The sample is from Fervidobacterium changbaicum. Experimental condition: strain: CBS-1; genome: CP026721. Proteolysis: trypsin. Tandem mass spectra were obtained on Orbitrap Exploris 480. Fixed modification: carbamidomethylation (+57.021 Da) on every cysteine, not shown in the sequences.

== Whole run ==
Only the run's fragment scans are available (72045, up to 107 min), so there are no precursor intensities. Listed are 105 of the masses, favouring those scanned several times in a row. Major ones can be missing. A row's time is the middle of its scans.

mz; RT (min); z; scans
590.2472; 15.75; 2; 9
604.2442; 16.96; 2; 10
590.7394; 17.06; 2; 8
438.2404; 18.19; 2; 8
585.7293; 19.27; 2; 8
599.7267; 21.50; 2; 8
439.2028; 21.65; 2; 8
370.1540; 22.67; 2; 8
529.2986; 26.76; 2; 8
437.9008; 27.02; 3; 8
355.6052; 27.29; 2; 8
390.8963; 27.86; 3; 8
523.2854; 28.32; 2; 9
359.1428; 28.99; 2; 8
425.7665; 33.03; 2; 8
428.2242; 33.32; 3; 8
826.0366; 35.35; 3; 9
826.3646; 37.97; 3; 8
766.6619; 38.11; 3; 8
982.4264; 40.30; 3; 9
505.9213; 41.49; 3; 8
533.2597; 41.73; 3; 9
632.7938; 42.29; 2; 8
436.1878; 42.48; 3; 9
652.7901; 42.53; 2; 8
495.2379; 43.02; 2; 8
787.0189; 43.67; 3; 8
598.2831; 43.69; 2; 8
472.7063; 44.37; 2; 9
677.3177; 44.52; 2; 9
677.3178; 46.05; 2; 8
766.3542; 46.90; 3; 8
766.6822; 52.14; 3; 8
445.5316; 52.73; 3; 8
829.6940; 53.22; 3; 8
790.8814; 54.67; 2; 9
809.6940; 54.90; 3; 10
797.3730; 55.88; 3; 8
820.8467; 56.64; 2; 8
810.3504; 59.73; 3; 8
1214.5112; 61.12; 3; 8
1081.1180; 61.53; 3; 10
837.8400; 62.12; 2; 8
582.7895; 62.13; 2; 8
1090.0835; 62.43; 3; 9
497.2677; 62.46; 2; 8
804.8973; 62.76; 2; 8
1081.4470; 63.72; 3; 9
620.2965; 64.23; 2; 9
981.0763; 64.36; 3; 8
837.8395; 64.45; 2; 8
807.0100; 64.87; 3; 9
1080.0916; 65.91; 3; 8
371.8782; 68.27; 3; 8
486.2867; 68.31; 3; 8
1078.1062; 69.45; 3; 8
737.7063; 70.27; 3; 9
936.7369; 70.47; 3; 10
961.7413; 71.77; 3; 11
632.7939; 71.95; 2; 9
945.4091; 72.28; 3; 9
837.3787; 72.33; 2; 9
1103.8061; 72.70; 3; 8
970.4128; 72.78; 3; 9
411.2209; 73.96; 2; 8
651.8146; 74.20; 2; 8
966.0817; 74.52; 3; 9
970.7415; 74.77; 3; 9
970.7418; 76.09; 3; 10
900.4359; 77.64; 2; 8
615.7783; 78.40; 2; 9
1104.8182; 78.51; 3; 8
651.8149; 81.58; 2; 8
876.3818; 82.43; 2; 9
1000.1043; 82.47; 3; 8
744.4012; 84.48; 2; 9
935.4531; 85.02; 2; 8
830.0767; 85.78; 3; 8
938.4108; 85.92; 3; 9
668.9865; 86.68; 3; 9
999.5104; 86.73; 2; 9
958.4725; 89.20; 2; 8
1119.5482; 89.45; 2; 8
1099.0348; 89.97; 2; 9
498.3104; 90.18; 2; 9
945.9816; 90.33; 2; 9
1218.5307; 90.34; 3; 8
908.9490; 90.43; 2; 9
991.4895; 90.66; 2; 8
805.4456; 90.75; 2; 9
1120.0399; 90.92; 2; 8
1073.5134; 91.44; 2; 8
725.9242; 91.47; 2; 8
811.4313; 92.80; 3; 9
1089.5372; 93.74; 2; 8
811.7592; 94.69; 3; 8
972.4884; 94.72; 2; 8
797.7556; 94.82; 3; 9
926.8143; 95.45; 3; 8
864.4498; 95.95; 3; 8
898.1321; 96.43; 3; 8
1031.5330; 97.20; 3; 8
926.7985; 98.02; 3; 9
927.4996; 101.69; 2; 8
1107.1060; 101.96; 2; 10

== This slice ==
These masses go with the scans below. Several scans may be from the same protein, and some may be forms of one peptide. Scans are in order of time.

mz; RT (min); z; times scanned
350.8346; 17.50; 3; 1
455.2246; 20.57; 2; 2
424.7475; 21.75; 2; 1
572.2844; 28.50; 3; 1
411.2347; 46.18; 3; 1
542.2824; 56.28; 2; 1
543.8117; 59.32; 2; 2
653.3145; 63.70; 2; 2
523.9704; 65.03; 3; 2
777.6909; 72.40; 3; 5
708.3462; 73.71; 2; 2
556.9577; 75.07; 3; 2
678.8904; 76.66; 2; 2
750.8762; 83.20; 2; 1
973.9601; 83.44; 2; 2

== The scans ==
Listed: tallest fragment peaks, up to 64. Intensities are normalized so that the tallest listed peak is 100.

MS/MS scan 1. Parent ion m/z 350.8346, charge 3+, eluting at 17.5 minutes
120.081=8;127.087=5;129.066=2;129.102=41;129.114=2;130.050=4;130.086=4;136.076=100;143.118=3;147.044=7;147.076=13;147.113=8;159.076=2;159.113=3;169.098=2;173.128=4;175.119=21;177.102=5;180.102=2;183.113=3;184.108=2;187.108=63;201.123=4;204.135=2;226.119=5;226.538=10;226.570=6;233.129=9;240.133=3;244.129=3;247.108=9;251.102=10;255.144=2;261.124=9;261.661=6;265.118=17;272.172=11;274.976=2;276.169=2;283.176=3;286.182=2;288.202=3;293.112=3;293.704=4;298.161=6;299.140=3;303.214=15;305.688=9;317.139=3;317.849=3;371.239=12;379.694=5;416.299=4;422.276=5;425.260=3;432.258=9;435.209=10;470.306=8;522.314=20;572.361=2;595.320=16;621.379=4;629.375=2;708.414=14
Marked peaks: {"y1 +R": 175.12, "y2 +K": 303.21, "y3 +E": 432.26, "y4 +Y": 595.32, "y4 2+": 298.16, "y5 2+ +Y": 379.69, "b2 +YE": 293.11, "y6-H2O 2+": 435.21, "a2": 265.12, "Imm-R": 129.11, "Imm-Y": 136.08}
Candidate: YEYYEKR (prob. 0.98)
Protein: Glycoside hydrolase family 65 protein (CBS1_05475, A0AAE5XAZ7)

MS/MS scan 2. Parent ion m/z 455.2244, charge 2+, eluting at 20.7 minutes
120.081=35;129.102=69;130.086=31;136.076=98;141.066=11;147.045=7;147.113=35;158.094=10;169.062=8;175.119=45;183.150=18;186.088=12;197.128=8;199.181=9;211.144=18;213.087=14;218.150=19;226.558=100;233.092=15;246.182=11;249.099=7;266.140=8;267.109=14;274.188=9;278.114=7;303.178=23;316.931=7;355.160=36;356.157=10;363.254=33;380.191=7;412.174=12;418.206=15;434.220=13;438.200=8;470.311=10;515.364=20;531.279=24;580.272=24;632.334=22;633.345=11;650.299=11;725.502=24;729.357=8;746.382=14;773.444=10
Marked peaks: {"y1 +R": 175.12, "y3 +GA": 303.18, "y4 +D": 418.21, "y6 +TL": 632.33, "y7 +N": 746.38, "b2 +YN": 278.11, "y1-NH3": 158.09, "y7-NH3": 729.36, "Imm-Y": 136.08}
Candidate: YNTLDGAR (prob. 0.99)
Protein: Glycoside hydrolase family 65 protein (CBS1_05475, A0AAE5XAZ7)

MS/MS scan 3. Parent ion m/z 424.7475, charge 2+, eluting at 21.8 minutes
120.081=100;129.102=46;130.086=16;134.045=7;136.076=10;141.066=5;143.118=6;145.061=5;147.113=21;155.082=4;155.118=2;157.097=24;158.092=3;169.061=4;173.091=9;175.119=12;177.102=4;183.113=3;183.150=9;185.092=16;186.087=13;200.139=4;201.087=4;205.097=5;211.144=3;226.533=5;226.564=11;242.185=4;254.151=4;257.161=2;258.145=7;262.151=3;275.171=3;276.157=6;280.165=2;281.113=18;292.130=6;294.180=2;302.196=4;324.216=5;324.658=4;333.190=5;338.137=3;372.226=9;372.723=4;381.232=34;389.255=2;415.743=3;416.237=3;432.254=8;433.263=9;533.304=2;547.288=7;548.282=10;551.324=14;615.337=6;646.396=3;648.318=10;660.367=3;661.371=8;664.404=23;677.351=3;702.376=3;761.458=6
Marked peaks: {"y1 +K": 147.11, "y2 +E": 276.16, "y4 +KF": 551.32, "y5 +L": 664.40, "y6 +P": 761.46, "y6 2+": 381.23, "b2 +SP": 185.09, "b6": 702.38, "y1-H2O": 129.10, "y1-NH3": 130.09, "y2-H2O": 258.15, "y4-H2O": 533.30, "y5-H2O": 646.40, "y6-H2O 2+": 372.23, "y6-NH3 2+": 372.72, "b3-H2O": 280.17, "a2": 157.10, "prec-H2O 2+": 415.74, "prec-NH3 2+": 416.24, "int(PL-CO)": 183.15, "int(PL)": 211.14, "int(LK)": 242.19, "int(LKF)": 389.26, "Imm-F": 120.08}
Candidate: SPLKFEK (prob. 0.98)
Protein: Glycoside hydrolase family 65 protein (CBS1_05475, A0AAE5XAZ7)

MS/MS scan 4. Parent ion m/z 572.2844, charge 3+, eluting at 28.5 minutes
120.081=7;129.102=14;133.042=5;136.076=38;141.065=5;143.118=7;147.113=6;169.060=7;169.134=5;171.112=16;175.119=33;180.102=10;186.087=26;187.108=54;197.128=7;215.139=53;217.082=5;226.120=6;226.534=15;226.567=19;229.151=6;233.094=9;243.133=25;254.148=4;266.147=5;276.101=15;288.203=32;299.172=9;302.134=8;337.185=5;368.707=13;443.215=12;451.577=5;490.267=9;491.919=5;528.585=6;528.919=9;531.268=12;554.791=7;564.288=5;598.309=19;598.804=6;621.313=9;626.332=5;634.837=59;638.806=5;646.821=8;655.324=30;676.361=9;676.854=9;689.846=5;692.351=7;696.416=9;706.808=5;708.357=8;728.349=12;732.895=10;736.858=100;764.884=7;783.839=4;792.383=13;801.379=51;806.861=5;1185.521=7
Marked peaks: {"y1 +R": 175.12, "y2 +I": 288.20, "y5 2+ +RYE": 368.71, "y7 2+ +KD": 490.27, "y8 2+ +E": 554.79, "y9 2+ +S": 598.31, "y10 2+ +N": 655.32, "y11 2+ +Y": 736.86, "y12 2+ +E": 801.38, "b2 +LE": 243.13, "y10-NH3 2+": 646.82, "y11-NH3 2+": 728.35, "y12-H2O 2+": 792.38, "a2": 215.14, "int(SE)": 217.08, "Imm-Y": 136.08}
Candidate: LEYNSEKDRYEIR (prob. 0.99)
Protein: Glycoside hydrolase family 65 protein (CBS1_05475, A0AAE5XAZ7)

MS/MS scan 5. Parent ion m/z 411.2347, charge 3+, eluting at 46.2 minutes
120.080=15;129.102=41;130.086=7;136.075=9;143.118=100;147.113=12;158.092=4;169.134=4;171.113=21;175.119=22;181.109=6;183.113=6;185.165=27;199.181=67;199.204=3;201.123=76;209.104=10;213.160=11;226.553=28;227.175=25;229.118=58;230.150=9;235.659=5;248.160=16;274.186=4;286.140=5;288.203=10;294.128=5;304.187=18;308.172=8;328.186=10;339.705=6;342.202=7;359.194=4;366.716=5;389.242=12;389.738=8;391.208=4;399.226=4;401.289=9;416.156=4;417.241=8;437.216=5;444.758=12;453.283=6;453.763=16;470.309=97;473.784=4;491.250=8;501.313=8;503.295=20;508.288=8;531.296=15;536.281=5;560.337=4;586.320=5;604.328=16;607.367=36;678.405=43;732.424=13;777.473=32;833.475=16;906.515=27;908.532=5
Marked peaks: {"y1 +K": 147.11, "y2 +T": 248.16, "y4 +NE": 491.25, "y5 +L": 604.33, "y6 +K": 732.42, "y6 2+": 366.72, "y7 +T": 833.48, "y7 2+": 417.24, "y8 2+ +L": 473.78, "y9 2+ +D": 531.30, "b2 +GL": 171.11, "b3 +D": 286.14, "b4 +L": 399.23, "y1-H2O": 129.10, "y1-NH3": 130.09, "y2-H2O": 230.15, "y3-H2O": 359.19, "y5-H2O": 586.32, "a2": 143.12, "int(LDL)": 342.20}
Candidate: GLDLTKLNETK (prob. 0.99)
Protein: Glycoside hydrolase family 65 protein (CBS1_05475, A0AAE5XAZ7)

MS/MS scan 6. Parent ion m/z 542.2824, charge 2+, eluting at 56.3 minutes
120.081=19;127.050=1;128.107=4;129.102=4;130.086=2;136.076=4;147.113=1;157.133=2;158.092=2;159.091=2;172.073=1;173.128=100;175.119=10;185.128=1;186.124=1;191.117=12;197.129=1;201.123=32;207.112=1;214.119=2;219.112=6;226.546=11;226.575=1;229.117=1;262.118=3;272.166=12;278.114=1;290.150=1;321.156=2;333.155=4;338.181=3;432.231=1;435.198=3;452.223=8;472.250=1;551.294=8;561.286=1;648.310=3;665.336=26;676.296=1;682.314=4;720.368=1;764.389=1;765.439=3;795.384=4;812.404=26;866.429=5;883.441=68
Marked peaks: {"y1 +R": 175.12, "y2 +Y": 338.18, "y3 +N": 452.22, "y4 +V": 551.29, "y5 +N": 665.34, "y6 +F": 812.40, "y7 +A": 883.44, "b2 +SI": 201.12, "y1-NH3": 158.09, "y2-NH3": 321.16, "y3-NH3": 435.20, "y5-NH3": 648.31, "y6-NH3": 795.38, "a2": 173.13, "int(IA-CO)": 157.13, "int(IA)": 185.13, "int(NV-CO)": 186.12, "int(AF-CO)": 191.12, "int(NV)": 214.12, "int(AF)": 219.11, "int(FN)": 262.12, "int(NY)": 278.11, "int(AFN)": 333.16, "Imm-F": 120.08, "Imm-Y": 136.08}
Candidate: SIAFNVNYR (prob. 0.99)
Protein: Glycoside hydrolase family 65 protein (CBS1_05475, A0AAE5XAZ7)

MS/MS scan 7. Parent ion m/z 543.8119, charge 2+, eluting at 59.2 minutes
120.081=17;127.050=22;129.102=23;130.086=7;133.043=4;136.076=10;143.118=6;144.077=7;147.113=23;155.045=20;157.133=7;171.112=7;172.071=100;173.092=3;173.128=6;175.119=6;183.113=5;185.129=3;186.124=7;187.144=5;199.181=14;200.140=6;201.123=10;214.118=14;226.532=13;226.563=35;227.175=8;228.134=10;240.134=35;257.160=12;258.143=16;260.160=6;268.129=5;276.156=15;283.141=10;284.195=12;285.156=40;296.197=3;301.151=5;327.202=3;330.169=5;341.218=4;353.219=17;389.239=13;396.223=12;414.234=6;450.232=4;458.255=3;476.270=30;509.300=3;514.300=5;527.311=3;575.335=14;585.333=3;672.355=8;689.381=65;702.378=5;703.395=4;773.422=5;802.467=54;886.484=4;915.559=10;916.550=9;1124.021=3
Marked peaks: {"y1 +K": 147.11, "y2 +E": 276.16, "y3 +I": 389.24, "y4 +S": 476.27, "y5 +V": 575.34, "y6 +N": 689.38, "y7 +L": 802.47, "b2 +GN": 172.07, "b3 +L": 285.16, "y1-H2O": 129.10, "y1-NH3": 130.09, "y2-H2O": 258.14, "y6-NH3": 672.36, "b2-NH3": 155.05, "b3-NH3": 268.13, "a2": 144.08, "a3": 257.16, "int(SI-CO)": 173.13, "int(SI-H2O)": 183.11, "int(NV-CO)": 186.12, "int(LL-CO)": 199.18, "int(NL-CO)": 200.14, "int(SI)": 201.12, "int(NV)": 214.12, "int(LL)": 227.18, "int(NL)": 228.13, "int(NVS-H2O)": 283.14, "int(NVS)": 301.15, "int(LNV)": 327.20, "int(NLL)": 341.22, "int(LNVS)": 414.23}
Candidate: GNLLNVSIEK (prob. 0.99)
Protein: Glycoside hydrolase family 65 protein (CBS1_05475, A0AAE5XAZ7)

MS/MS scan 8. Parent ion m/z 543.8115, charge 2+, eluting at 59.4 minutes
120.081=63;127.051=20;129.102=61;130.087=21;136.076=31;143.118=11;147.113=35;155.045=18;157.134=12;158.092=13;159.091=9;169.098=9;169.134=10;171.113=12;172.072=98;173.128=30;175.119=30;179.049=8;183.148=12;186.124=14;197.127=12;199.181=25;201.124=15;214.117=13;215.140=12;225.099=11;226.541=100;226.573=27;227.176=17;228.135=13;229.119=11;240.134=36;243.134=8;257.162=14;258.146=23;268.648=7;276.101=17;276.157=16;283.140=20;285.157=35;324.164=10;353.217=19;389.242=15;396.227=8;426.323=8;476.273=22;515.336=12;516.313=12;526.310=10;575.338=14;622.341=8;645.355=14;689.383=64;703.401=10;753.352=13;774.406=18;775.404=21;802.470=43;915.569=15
Same precursor as scan 7 and at about the same time. Recurring here: that scan's b3, y1, y2, y3, y4, y5, y6 and y7.
Marked peaks: {"y1 +K": 147.11, "y2 +E": 276.16, "y3 +I": 389.24, "y4 +S": 476.27, "y5 +V": 575.34, "y6 +N": 689.38, "y7 +L": 802.47, "b2 +GN": 172.07, "b3 +L": 285.16, "y1-H2O": 129.10, "y1-NH3": 130.09, "y2-H2O": 258.15, "b2-NH3": 155.05, "a3": 257.16}
Candidate: GNLLNVSIEK (prob. 0.99)
Protein: Glycoside hydrolase family 65 protein (CBS1_05475, A0AAE5XAZ7)

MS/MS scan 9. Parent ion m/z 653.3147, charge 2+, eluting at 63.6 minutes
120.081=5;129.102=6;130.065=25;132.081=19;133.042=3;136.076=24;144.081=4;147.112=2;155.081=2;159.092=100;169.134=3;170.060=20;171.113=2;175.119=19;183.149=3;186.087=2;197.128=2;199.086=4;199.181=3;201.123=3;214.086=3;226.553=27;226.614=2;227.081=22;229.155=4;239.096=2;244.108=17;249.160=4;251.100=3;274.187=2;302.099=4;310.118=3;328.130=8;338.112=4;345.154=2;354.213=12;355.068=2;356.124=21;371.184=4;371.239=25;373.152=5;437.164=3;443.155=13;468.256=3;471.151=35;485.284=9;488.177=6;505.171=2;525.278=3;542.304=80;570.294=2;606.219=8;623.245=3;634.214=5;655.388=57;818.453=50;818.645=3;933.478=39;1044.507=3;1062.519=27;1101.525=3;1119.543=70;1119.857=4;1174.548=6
Marked peaks: {"y1 +R": 175.12, "y2 +V": 274.19, "y3 +P": 371.24, "y4 +N": 485.28, "y5 +G": 542.30, "y6 +L": 655.39, "y7 +Y": 818.45, "y8 +D": 933.48, "y9 +E": 1062.52, "y10 +G": 1119.54, "b2 +WG": 244.11, "b3 +E": 373.15, "b4 +D": 488.18, "y3-NH3": 354.21, "y4-NH3": 468.26, "y5-NH3": 525.28, "y9-H2O": 1044.51, "y10-H2O": 1101.53, "a3": 345.15, "int(PV-CO)": 169.13, "int(LG)": 171.11, "int(PV)": 197.13, "int(GED)": 302.10, "Imm-Y": 136.08, "Imm-W": 159.09}
Candidate: WGEDYLGNPVR (prob. 0.99)
Protein: Glycoside hydrolase family 65 protein (CBS1_05475, A0AAE5XAZ7)

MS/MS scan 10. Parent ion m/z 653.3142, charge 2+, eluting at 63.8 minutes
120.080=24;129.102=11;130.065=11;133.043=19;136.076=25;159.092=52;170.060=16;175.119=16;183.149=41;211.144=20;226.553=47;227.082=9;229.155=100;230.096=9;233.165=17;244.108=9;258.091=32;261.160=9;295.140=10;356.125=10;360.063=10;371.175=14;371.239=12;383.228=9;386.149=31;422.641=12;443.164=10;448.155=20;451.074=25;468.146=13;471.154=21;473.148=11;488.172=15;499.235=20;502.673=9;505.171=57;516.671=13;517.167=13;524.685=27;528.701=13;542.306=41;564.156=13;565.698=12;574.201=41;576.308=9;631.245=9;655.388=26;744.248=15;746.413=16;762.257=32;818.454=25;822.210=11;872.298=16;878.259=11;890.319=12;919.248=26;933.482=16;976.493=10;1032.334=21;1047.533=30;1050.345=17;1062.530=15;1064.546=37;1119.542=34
Same precursor as scan 9 and at about the same time. Recurring here: scan 9's y1, y3, y5, y6, y7, y8, y9 and y10.
Marked peaks: {"y1 +R": 175.12, "y3 +PV": 371.24, "y5 +GN": 542.31, "y6 +L": 655.39, "y7 +Y": 818.45, "y8 +D": 933.48, "y9 +E": 1062.53, "y10 +G": 1119.54, "b2 +WG": 244.11, "b4 +ED": 488.17, "Imm-Y": 136.08, "Imm-W": 159.09}
Candidate: WGEDYLGNPVR (prob. 0.99)
Protein: Glycoside hydrolase family 65 protein (CBS1_05475, A0AAE5XAZ7)

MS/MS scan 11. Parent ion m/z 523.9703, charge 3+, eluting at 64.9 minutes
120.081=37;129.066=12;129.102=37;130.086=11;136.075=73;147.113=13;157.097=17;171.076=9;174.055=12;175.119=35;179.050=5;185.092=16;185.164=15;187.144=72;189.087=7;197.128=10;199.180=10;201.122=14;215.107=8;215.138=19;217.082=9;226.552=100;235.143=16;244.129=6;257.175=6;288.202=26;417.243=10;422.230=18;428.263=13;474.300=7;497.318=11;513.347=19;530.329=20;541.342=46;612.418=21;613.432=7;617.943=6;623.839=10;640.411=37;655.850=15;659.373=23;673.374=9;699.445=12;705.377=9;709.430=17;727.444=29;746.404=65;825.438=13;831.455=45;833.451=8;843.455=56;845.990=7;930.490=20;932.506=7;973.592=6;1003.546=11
Marked peaks: {"y1 +R": 175.12, "y2 +I": 288.20, "y3 +E": 417.24, "y4 +L": 530.33, "y5 +E": 659.37, "y6 +S": 746.40, "y7 +P": 843.46, "y7 2+": 422.23, "y8 +S": 930.49, "b4": 428.26, "b5 +I": 541.34, "b6 +V": 640.41, "b7 +S": 727.44, "y7-H2O": 825.44, "b7-H2O": 709.43, "a5": 513.35, "a6": 612.42, "a7": 699.45}
Candidate: GRITIVSPSELEIR (prob. 0.99)
Protein: Glycoside hydrolase family 65 protein (CBS1_05475, A0AAE5XAZ7)

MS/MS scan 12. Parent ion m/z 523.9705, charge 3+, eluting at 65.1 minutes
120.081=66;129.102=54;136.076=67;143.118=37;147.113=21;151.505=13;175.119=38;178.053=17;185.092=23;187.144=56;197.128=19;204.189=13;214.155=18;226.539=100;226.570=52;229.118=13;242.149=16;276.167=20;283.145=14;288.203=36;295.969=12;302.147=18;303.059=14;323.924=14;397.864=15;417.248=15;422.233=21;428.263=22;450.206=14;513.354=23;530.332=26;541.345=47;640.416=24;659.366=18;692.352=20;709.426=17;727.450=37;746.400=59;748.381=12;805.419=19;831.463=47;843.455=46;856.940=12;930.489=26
Same precursor as scan 11 and at about the same time. The peaks in common include that scan's y2, y3, y4, y5, y6, y7, y7 2+ and y8.
Marked peaks: {"y1 +R": 175.12, "y2 +I": 288.20, "y3 +E": 417.25, "y4 +L": 530.33, "y5 +E": 659.37, "y6 +S": 746.40, "y7 +P": 843.46, "y7 2+": 422.23, "y8 +S": 930.49, "b4": 428.26, "b5 +I": 541.35, "b6 +V": 640.42, "b7 +S": 727.45, "b7-H2O": 709.43, "a5": 513.35}
Candidate: GRITIVSPSELEIR (prob. 0.99)
Protein: Glycoside hydrolase family 65 protein (CBS1_05475, A0AAE5XAZ7)

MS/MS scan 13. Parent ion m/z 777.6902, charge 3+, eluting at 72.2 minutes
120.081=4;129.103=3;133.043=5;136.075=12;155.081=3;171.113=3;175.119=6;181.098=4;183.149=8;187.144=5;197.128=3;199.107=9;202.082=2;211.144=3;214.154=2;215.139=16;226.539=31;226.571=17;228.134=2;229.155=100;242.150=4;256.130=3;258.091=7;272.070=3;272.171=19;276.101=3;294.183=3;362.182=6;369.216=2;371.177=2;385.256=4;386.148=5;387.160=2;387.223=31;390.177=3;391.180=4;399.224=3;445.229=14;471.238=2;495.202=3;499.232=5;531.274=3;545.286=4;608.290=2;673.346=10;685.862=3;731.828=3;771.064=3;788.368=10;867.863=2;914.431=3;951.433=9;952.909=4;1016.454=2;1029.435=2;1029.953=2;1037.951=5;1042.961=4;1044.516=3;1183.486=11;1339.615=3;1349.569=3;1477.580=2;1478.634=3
Marked peaks: none
Candidate: unassigned

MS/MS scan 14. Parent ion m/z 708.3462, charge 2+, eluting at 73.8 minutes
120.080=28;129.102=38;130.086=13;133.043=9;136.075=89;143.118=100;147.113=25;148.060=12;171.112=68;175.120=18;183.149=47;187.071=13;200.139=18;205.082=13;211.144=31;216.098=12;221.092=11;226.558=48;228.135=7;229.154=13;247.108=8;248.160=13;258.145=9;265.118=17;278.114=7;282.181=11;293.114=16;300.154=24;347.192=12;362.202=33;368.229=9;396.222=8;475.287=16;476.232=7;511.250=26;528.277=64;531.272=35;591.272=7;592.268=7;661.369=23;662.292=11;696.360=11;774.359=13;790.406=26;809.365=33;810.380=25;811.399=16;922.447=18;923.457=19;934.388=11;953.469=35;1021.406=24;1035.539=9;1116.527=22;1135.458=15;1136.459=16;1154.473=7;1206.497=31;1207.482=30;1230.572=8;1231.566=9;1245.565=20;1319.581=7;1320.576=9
Marked peaks: {"y1 +K": 147.11, "y3 +SQ": 362.20, "y4 +L": 475.29, "y5 +W": 661.37, "y6 +E": 790.41, "y7 +Y": 953.47, "y8 +Y": 1116.53, "y9 +E": 1245.57, "b2 +AV": 171.11, "b3 +E": 300.15, "y1-H2O": 129.10, "y1-NH3": 130.09, "y2-NH3": 258.15, "a2": 143.12, "Imm-Y": 136.08}
Candidate: AVEYYEWLSQK (prob. 0.99)
Protein: Glycoside hydrolase family 65 protein (CBS1_05475, A0AAE5XAZ7)

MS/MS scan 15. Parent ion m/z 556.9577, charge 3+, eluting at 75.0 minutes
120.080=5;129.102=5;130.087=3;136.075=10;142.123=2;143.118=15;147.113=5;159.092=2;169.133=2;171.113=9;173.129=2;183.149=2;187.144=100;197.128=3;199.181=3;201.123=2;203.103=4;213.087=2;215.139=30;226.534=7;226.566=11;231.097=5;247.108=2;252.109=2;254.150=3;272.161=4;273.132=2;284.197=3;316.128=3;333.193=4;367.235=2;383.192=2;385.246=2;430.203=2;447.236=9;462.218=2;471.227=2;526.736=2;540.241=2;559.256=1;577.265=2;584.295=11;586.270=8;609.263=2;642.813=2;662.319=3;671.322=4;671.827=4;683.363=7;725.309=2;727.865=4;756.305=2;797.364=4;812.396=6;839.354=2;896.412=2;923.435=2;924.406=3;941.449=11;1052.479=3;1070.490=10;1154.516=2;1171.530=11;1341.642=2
Marked peaks: {"y1 +K": 147.11, "y2 +W": 333.19, "y3 +N": 447.24, "y4 +H": 584.30, "y5 +V": 683.36, "y6 +E": 812.40, "y7 +E": 941.45, "y7 2+": 471.23, "y8 +E": 1070.49, "y9 +T": 1171.53, "y9 2+": 586.27, "y10 2+ +L": 642.81, "y11 +G": 1341.64, "y11 2+": 671.32, "y12 2+ +L": 727.87, "b2 +TL": 215.14, "b4 +LG": 385.25, "y1-H2O": 129.10, "y1-NH3": 130.09, "y3-NH3": 430.20, "y7-H2O": 923.44, "y7-NH3": 924.41, "y7-H2O 2+": 462.22, "y8-H2O": 1052.48, "y8-H2O 2+": 526.74, "y9-NH3": 1154.52, "y9-H2O 2+": 577.27, "y11-H2O 2+": 662.32, "b2-H2O": 197.13, "b4-H2O": 367.24, "a2": 187.14, "int(LG-CO)": 143.12, "int(LG)": 171.11, "int(TE-CO)": 203.10, "int(TE-H2O)": 213.09, "int(TE)": 231.10, "int(HN)": 252.11, "int(GLT-H2O)": 254.15, "int(GLT)": 272.16, "int(LLG)": 284.20, "Imm-W": 159.09, "y11 2+ M+1": 671.83}
Candidate: TLLGLTEEEVHNWK (prob. 0.99)
Protein: Glycoside hydrolase family 65 protein (CBS1_05475, A0AAE5XAZ7)

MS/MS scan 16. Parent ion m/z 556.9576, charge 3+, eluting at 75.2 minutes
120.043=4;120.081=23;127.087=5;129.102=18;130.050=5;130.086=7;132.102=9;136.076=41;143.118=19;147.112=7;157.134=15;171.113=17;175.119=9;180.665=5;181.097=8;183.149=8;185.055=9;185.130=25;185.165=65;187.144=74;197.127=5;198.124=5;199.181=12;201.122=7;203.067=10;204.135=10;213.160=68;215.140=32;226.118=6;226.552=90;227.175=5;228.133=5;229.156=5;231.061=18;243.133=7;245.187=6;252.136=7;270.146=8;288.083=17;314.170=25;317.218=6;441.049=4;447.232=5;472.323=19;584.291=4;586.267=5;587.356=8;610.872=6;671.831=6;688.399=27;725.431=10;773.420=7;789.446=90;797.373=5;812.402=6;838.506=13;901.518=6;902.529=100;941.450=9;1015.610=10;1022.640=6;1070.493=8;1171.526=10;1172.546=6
The same precursor as scan 15 and at about the same time. The peaks in common include scan 15's y1, y3, y4, y6, y7, y8, y9 and y9 2+.
Marked peaks: {"y1 +K": 147.11, "y3 +NW": 447.23, "y4 +H": 584.29, "y6 +EV": 812.40, "y7 +E": 941.45, "y8 +E": 1070.49, "y9 +T": 1171.53, "y9 2+": 586.27, "b2 +TL": 215.14, "y1-H2O": 129.10, "y1-NH3": 130.09, "b2-H2O": 197.13, "a2": 187.14}
Candidate: TLLGLTEEEVHNWK (prob. 0.99)
Protein: Glycoside hydrolase family 65 protein (CBS1_05475, A0AAE5XAZ7)
Apparently also in the isolation window: DDGYPTAIIAHTVIGK, charge 3, m/z 557.63; its peaks: y2 204.14, b2 231.06, b3 288.08, y3 317.22, y7 725.43, y8 838.51

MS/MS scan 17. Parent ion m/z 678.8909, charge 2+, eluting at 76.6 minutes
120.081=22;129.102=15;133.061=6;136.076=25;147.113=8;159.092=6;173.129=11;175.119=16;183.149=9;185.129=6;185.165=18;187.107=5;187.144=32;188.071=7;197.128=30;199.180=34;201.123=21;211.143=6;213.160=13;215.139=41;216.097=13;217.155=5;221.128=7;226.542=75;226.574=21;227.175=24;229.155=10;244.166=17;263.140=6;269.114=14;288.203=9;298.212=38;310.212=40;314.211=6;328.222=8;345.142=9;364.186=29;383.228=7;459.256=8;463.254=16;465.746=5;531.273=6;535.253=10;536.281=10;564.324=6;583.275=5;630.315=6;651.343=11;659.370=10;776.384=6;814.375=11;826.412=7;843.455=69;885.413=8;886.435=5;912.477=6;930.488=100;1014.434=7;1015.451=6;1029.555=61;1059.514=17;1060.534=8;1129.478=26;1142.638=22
Relative to scan 11, this peptide measures about 213.12 Da lighter. The peaks in common include scan 11's y1, y2, y5, y7 and y8. Shifted by that mass: that scan's b4 to 215.14 (b2 here), b5 to 328.22 (b3 here).
Marked peaks: {"y1 +R": 175.12, "y2 +I": 288.20, "y5 +ELE": 659.37, "y7 +PS": 843.46, "y8 +S": 930.49, "y8 2+": 465.75, "y9 +V": 1029.56, "y10 +I": 1142.64, "b2 +IT": 215.14, "b3 +I": 328.22, "y8-H2O": 912.48, "b2-H2O": 197.13, "b3-H2O": 310.21, "a2": 187.14}
Candidate: ITIVSPSELEIR (prob. 0.99)
Protein: Glycoside hydrolase family 65 protein (CBS1_05475, A0AAE5XAZ7)

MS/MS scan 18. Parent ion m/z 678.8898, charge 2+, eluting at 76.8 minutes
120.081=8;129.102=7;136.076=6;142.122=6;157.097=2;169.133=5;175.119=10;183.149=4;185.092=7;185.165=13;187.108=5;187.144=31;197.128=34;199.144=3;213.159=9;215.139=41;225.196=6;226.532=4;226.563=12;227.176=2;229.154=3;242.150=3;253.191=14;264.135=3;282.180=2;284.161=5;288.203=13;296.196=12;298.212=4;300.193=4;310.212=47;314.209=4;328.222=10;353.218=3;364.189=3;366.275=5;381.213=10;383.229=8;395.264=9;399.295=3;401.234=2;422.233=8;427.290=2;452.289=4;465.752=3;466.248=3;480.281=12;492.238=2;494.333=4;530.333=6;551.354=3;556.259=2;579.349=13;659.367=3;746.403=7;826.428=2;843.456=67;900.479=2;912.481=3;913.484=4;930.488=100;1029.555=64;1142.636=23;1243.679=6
Same precursor as scan 17 and at about the same time. The peaks in common include scan 17's y1, y2, y5, y7, y8, y8 2+, y9 and y10.
Marked peaks: {"y1 +R": 175.12, "y2 +I": 288.20, "y4 +LE": 530.33, "y5 +E": 659.37, "y6 +S": 746.40, "y7 +P": 843.46, "y7 2+": 422.23, "y8 +S": 930.49, "y8 2+": 465.75, "y9 +V": 1029.56, "y10 +I": 1142.64, "y11 +T": 1243.68, "b2 +IT": 215.14, "b3 +I": 328.22, "b4 +V": 427.29, "y7-NH3": 826.43, "y8-H2O": 912.48, "b2-H2O": 197.13, "b3-H2O": 310.21, "a2": 187.14, "a4": 399.30, "int(SP-CO)": 157.10, "int(SP)": 185.09, "int(IV-CO)": 185.17, "int(VS)": 187.11, "int(IV)": 213.16, "int(IVS-H2O)": 282.18, "int(VSP)": 284.16, "int(TIV-H2O)": 296.20, "int(IVS)": 300.19, "int(TIV)": 314.21, "int(PSELE)": 556.26, "y8-H2O M+1": 913.48}
Candidate: ITIVSPSELEIR (prob. 0.99)
Protein: Glycoside hydrolase family 65 protein (CBS1_05475, A0AAE5XAZ7)

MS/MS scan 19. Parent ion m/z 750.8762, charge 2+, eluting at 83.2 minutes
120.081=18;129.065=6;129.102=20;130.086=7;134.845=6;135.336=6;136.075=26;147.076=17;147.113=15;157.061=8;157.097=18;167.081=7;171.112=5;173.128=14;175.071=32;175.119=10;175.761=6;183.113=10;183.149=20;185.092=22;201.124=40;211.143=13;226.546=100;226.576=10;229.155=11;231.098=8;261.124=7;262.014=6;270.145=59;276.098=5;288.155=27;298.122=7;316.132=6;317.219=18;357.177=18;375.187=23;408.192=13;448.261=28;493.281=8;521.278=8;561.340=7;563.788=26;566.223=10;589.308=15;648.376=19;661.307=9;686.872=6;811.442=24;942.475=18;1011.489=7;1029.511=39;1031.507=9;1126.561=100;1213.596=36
Marked peaks: {"y1 +K": 147.11, "y3 +GL": 317.22, "y4 +M": 448.26, "y5 +I": 561.34, "y6 +S": 648.38, "y7 +Y": 811.44, "y8 +M": 942.48, "y9 +S": 1029.51, "y10 +P": 1126.56, "y10 2+": 563.79, "y11 +S": 1213.60, "b2 +SS": 175.07, "b3 +L": 288.16, "b4 +S": 375.19, "y1-H2O": 129.10, "y1-NH3": 130.09, "y9-H2O": 1011.49, "b2-H2O": 157.06, "b3-H2O": 270.15, "b4-H2O": 357.18, "a2": 147.08, "int(SP-CO)": 157.10, "int(SP-H2O)": 167.08, "int(GL)": 171.11, "int(SL-CO)": 173.13, "int(SL-H2O)": 183.11, "int(SP)": 185.09, "int(SL)": 201.12, "int(PSM-H2O)": 298.12, "int(PSM)": 316.13, "Imm-Y": 136.08}
Candidate: SSLSPSMYSIMGLK (prob. 0.99)
Protein: Glycoside hydrolase family 65 protein (CBS1_05475, A0AAE5XAZ7)

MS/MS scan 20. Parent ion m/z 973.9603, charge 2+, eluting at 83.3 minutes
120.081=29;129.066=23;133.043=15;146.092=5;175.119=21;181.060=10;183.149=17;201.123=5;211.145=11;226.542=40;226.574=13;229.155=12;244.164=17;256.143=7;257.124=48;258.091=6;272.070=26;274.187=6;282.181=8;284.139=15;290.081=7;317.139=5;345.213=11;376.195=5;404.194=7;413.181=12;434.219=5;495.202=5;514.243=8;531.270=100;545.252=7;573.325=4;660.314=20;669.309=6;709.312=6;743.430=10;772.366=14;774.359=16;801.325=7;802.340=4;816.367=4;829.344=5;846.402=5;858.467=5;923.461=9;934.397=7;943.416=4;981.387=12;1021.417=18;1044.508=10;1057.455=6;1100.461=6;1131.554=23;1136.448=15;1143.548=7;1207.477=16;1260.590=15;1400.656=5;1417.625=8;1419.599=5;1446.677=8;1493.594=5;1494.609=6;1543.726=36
Marked peaks: {"y2 +PK": 244.16, "y3 +T": 345.21, "y5 +EV": 573.33, "y7 +GL": 743.43, "y11": 1131.55, "y12 +E": 1260.59, "y13 +W": 1446.68, "y14 +P": 1543.73, "y14 2+": 772.37, "b2 +GA": 129.07, "b3 +Q": 257.12, "b4 +F": 404.19, "b7 +PWE": 816.37, "b6-H2O": 669.31, "a4": 376.20, "int(PWE)": 413.18, "Imm-F": 120.08}
Candidate: GAQFPWESADDGLEVTPK (prob. 0.99)
Protein: Glycoside hydrolase family 65 protein (CBS1_05475, A0AAE5XAZ7)

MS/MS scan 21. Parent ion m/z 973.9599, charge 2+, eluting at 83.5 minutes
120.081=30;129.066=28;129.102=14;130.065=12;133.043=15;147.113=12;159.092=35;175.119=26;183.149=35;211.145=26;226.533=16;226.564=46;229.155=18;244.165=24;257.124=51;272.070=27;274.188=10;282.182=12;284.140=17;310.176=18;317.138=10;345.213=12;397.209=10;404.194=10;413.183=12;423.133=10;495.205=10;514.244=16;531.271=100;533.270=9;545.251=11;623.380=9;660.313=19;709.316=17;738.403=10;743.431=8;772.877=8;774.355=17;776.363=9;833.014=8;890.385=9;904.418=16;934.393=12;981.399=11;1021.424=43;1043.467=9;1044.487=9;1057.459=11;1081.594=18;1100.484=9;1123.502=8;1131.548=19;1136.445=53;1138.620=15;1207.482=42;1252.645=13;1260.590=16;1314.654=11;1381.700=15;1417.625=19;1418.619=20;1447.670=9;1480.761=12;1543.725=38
The same precursor as scan 20 and at about the same time. Recurring here: scan 20's b3, b4, y2, y3, y7, y11, y12 and y14.
Marked peaks: {"y1 +K": 147.11, "y2 +P": 244.17, "y3 +T": 345.21, "y7": 743.43, "y11": 1131.55, "y12 +E": 1260.59, "y14 +PW": 1543.73, "b2 +GA": 129.07, "b3 +Q": 257.12, "b4 +F": 404.19, "y1-H2O": 129.10, "int(PWE)": 413.18, "Imm-F": 120.08, "Imm-W": 159.09}
Candidate: GAQFPWESADDGLEVTPK (prob. 0.99)
Protein: Glycoside hydrolase family 65 protein (CBS1_05475, A0AAE5XAZ7)
Apparently also in the isolation window: WSTGDTKQPVTLQVENGPFVDTIVYK, charge 3, m/z 974.83; its peaks: y2 310.18, y5 623.38, y6 738.40, b7 776.36, b8 904.42, y9 1081.59, y10 1138.62, y12 1381.70, y13 1480.76

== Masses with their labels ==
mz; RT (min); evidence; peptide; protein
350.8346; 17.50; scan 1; YEYYEKR; Glycoside hydrolase family 65 protein (A0AAE5XAZ7)
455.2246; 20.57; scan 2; YNTLDGAR; Glycoside hydrolase family 65 protein (A0AAE5XAZ7)
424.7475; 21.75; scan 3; SPLKFEK; Glycoside hydrolase family 65 protein (A0AAE5XAZ7)
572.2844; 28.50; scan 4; LEYNSEKDRYEIR; Glycoside hydrolase family 65 protein (A0AAE5XAZ7)
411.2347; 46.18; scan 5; GLDLTKLNETK; Glycoside hydrolase family 65 protein (A0AAE5XAZ7)
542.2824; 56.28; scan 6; SIAFNVNYR; Glycoside hydrolase family 65 protein (A0AAE5XAZ7)
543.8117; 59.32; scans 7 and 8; GNLLNVSIEK; Glycoside hydrolase family 65 protein (A0AAE5XAZ7)
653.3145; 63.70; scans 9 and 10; WGEDYLGNPVR; Glycoside hydrolase family 65 protein (A0AAE5XAZ7)
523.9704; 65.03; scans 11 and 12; GRITIVSPSELEIR; Glycoside hydrolase family 65 protein (A0AAE5XAZ7)
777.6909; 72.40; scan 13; unassigned; -
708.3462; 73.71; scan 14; AVEYYEWLSQK; Glycoside hydrolase family 65 protein (A0AAE5XAZ7)
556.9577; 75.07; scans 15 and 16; TLLGLTEEEVHNWK; Glycoside hydrolase family 65 protein (A0AAE5XAZ7)
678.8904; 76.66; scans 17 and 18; ITIVSPSELEIR; Glycoside hydrolase family 65 protein (A0AAE5XAZ7)
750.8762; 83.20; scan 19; SSLSPSMYSIMGLK; Glycoside hydrolase family 65 protein (A0AAE5XAZ7)
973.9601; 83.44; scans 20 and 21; GAQFPWESADDGLEVTPK; Glycoside hydrolase family 65 protein (A0AAE5XAZ7)

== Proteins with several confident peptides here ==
- Scans 1, 2, 3, 4, 5, 6, 7, 8, 9, 10, 11, 12, 14, 15, 16, 17, 18, 19, 20 and 21: 14 peptides of Glycoside hydrolase family 65 protein (CBS1_05475, A0AAE5XAZ7). These scans cover residues 369-376, 386-414, 464-476, 505-522, 525-538, 583-593, 620-626, 631-644 and 713-745 of its 762 residues.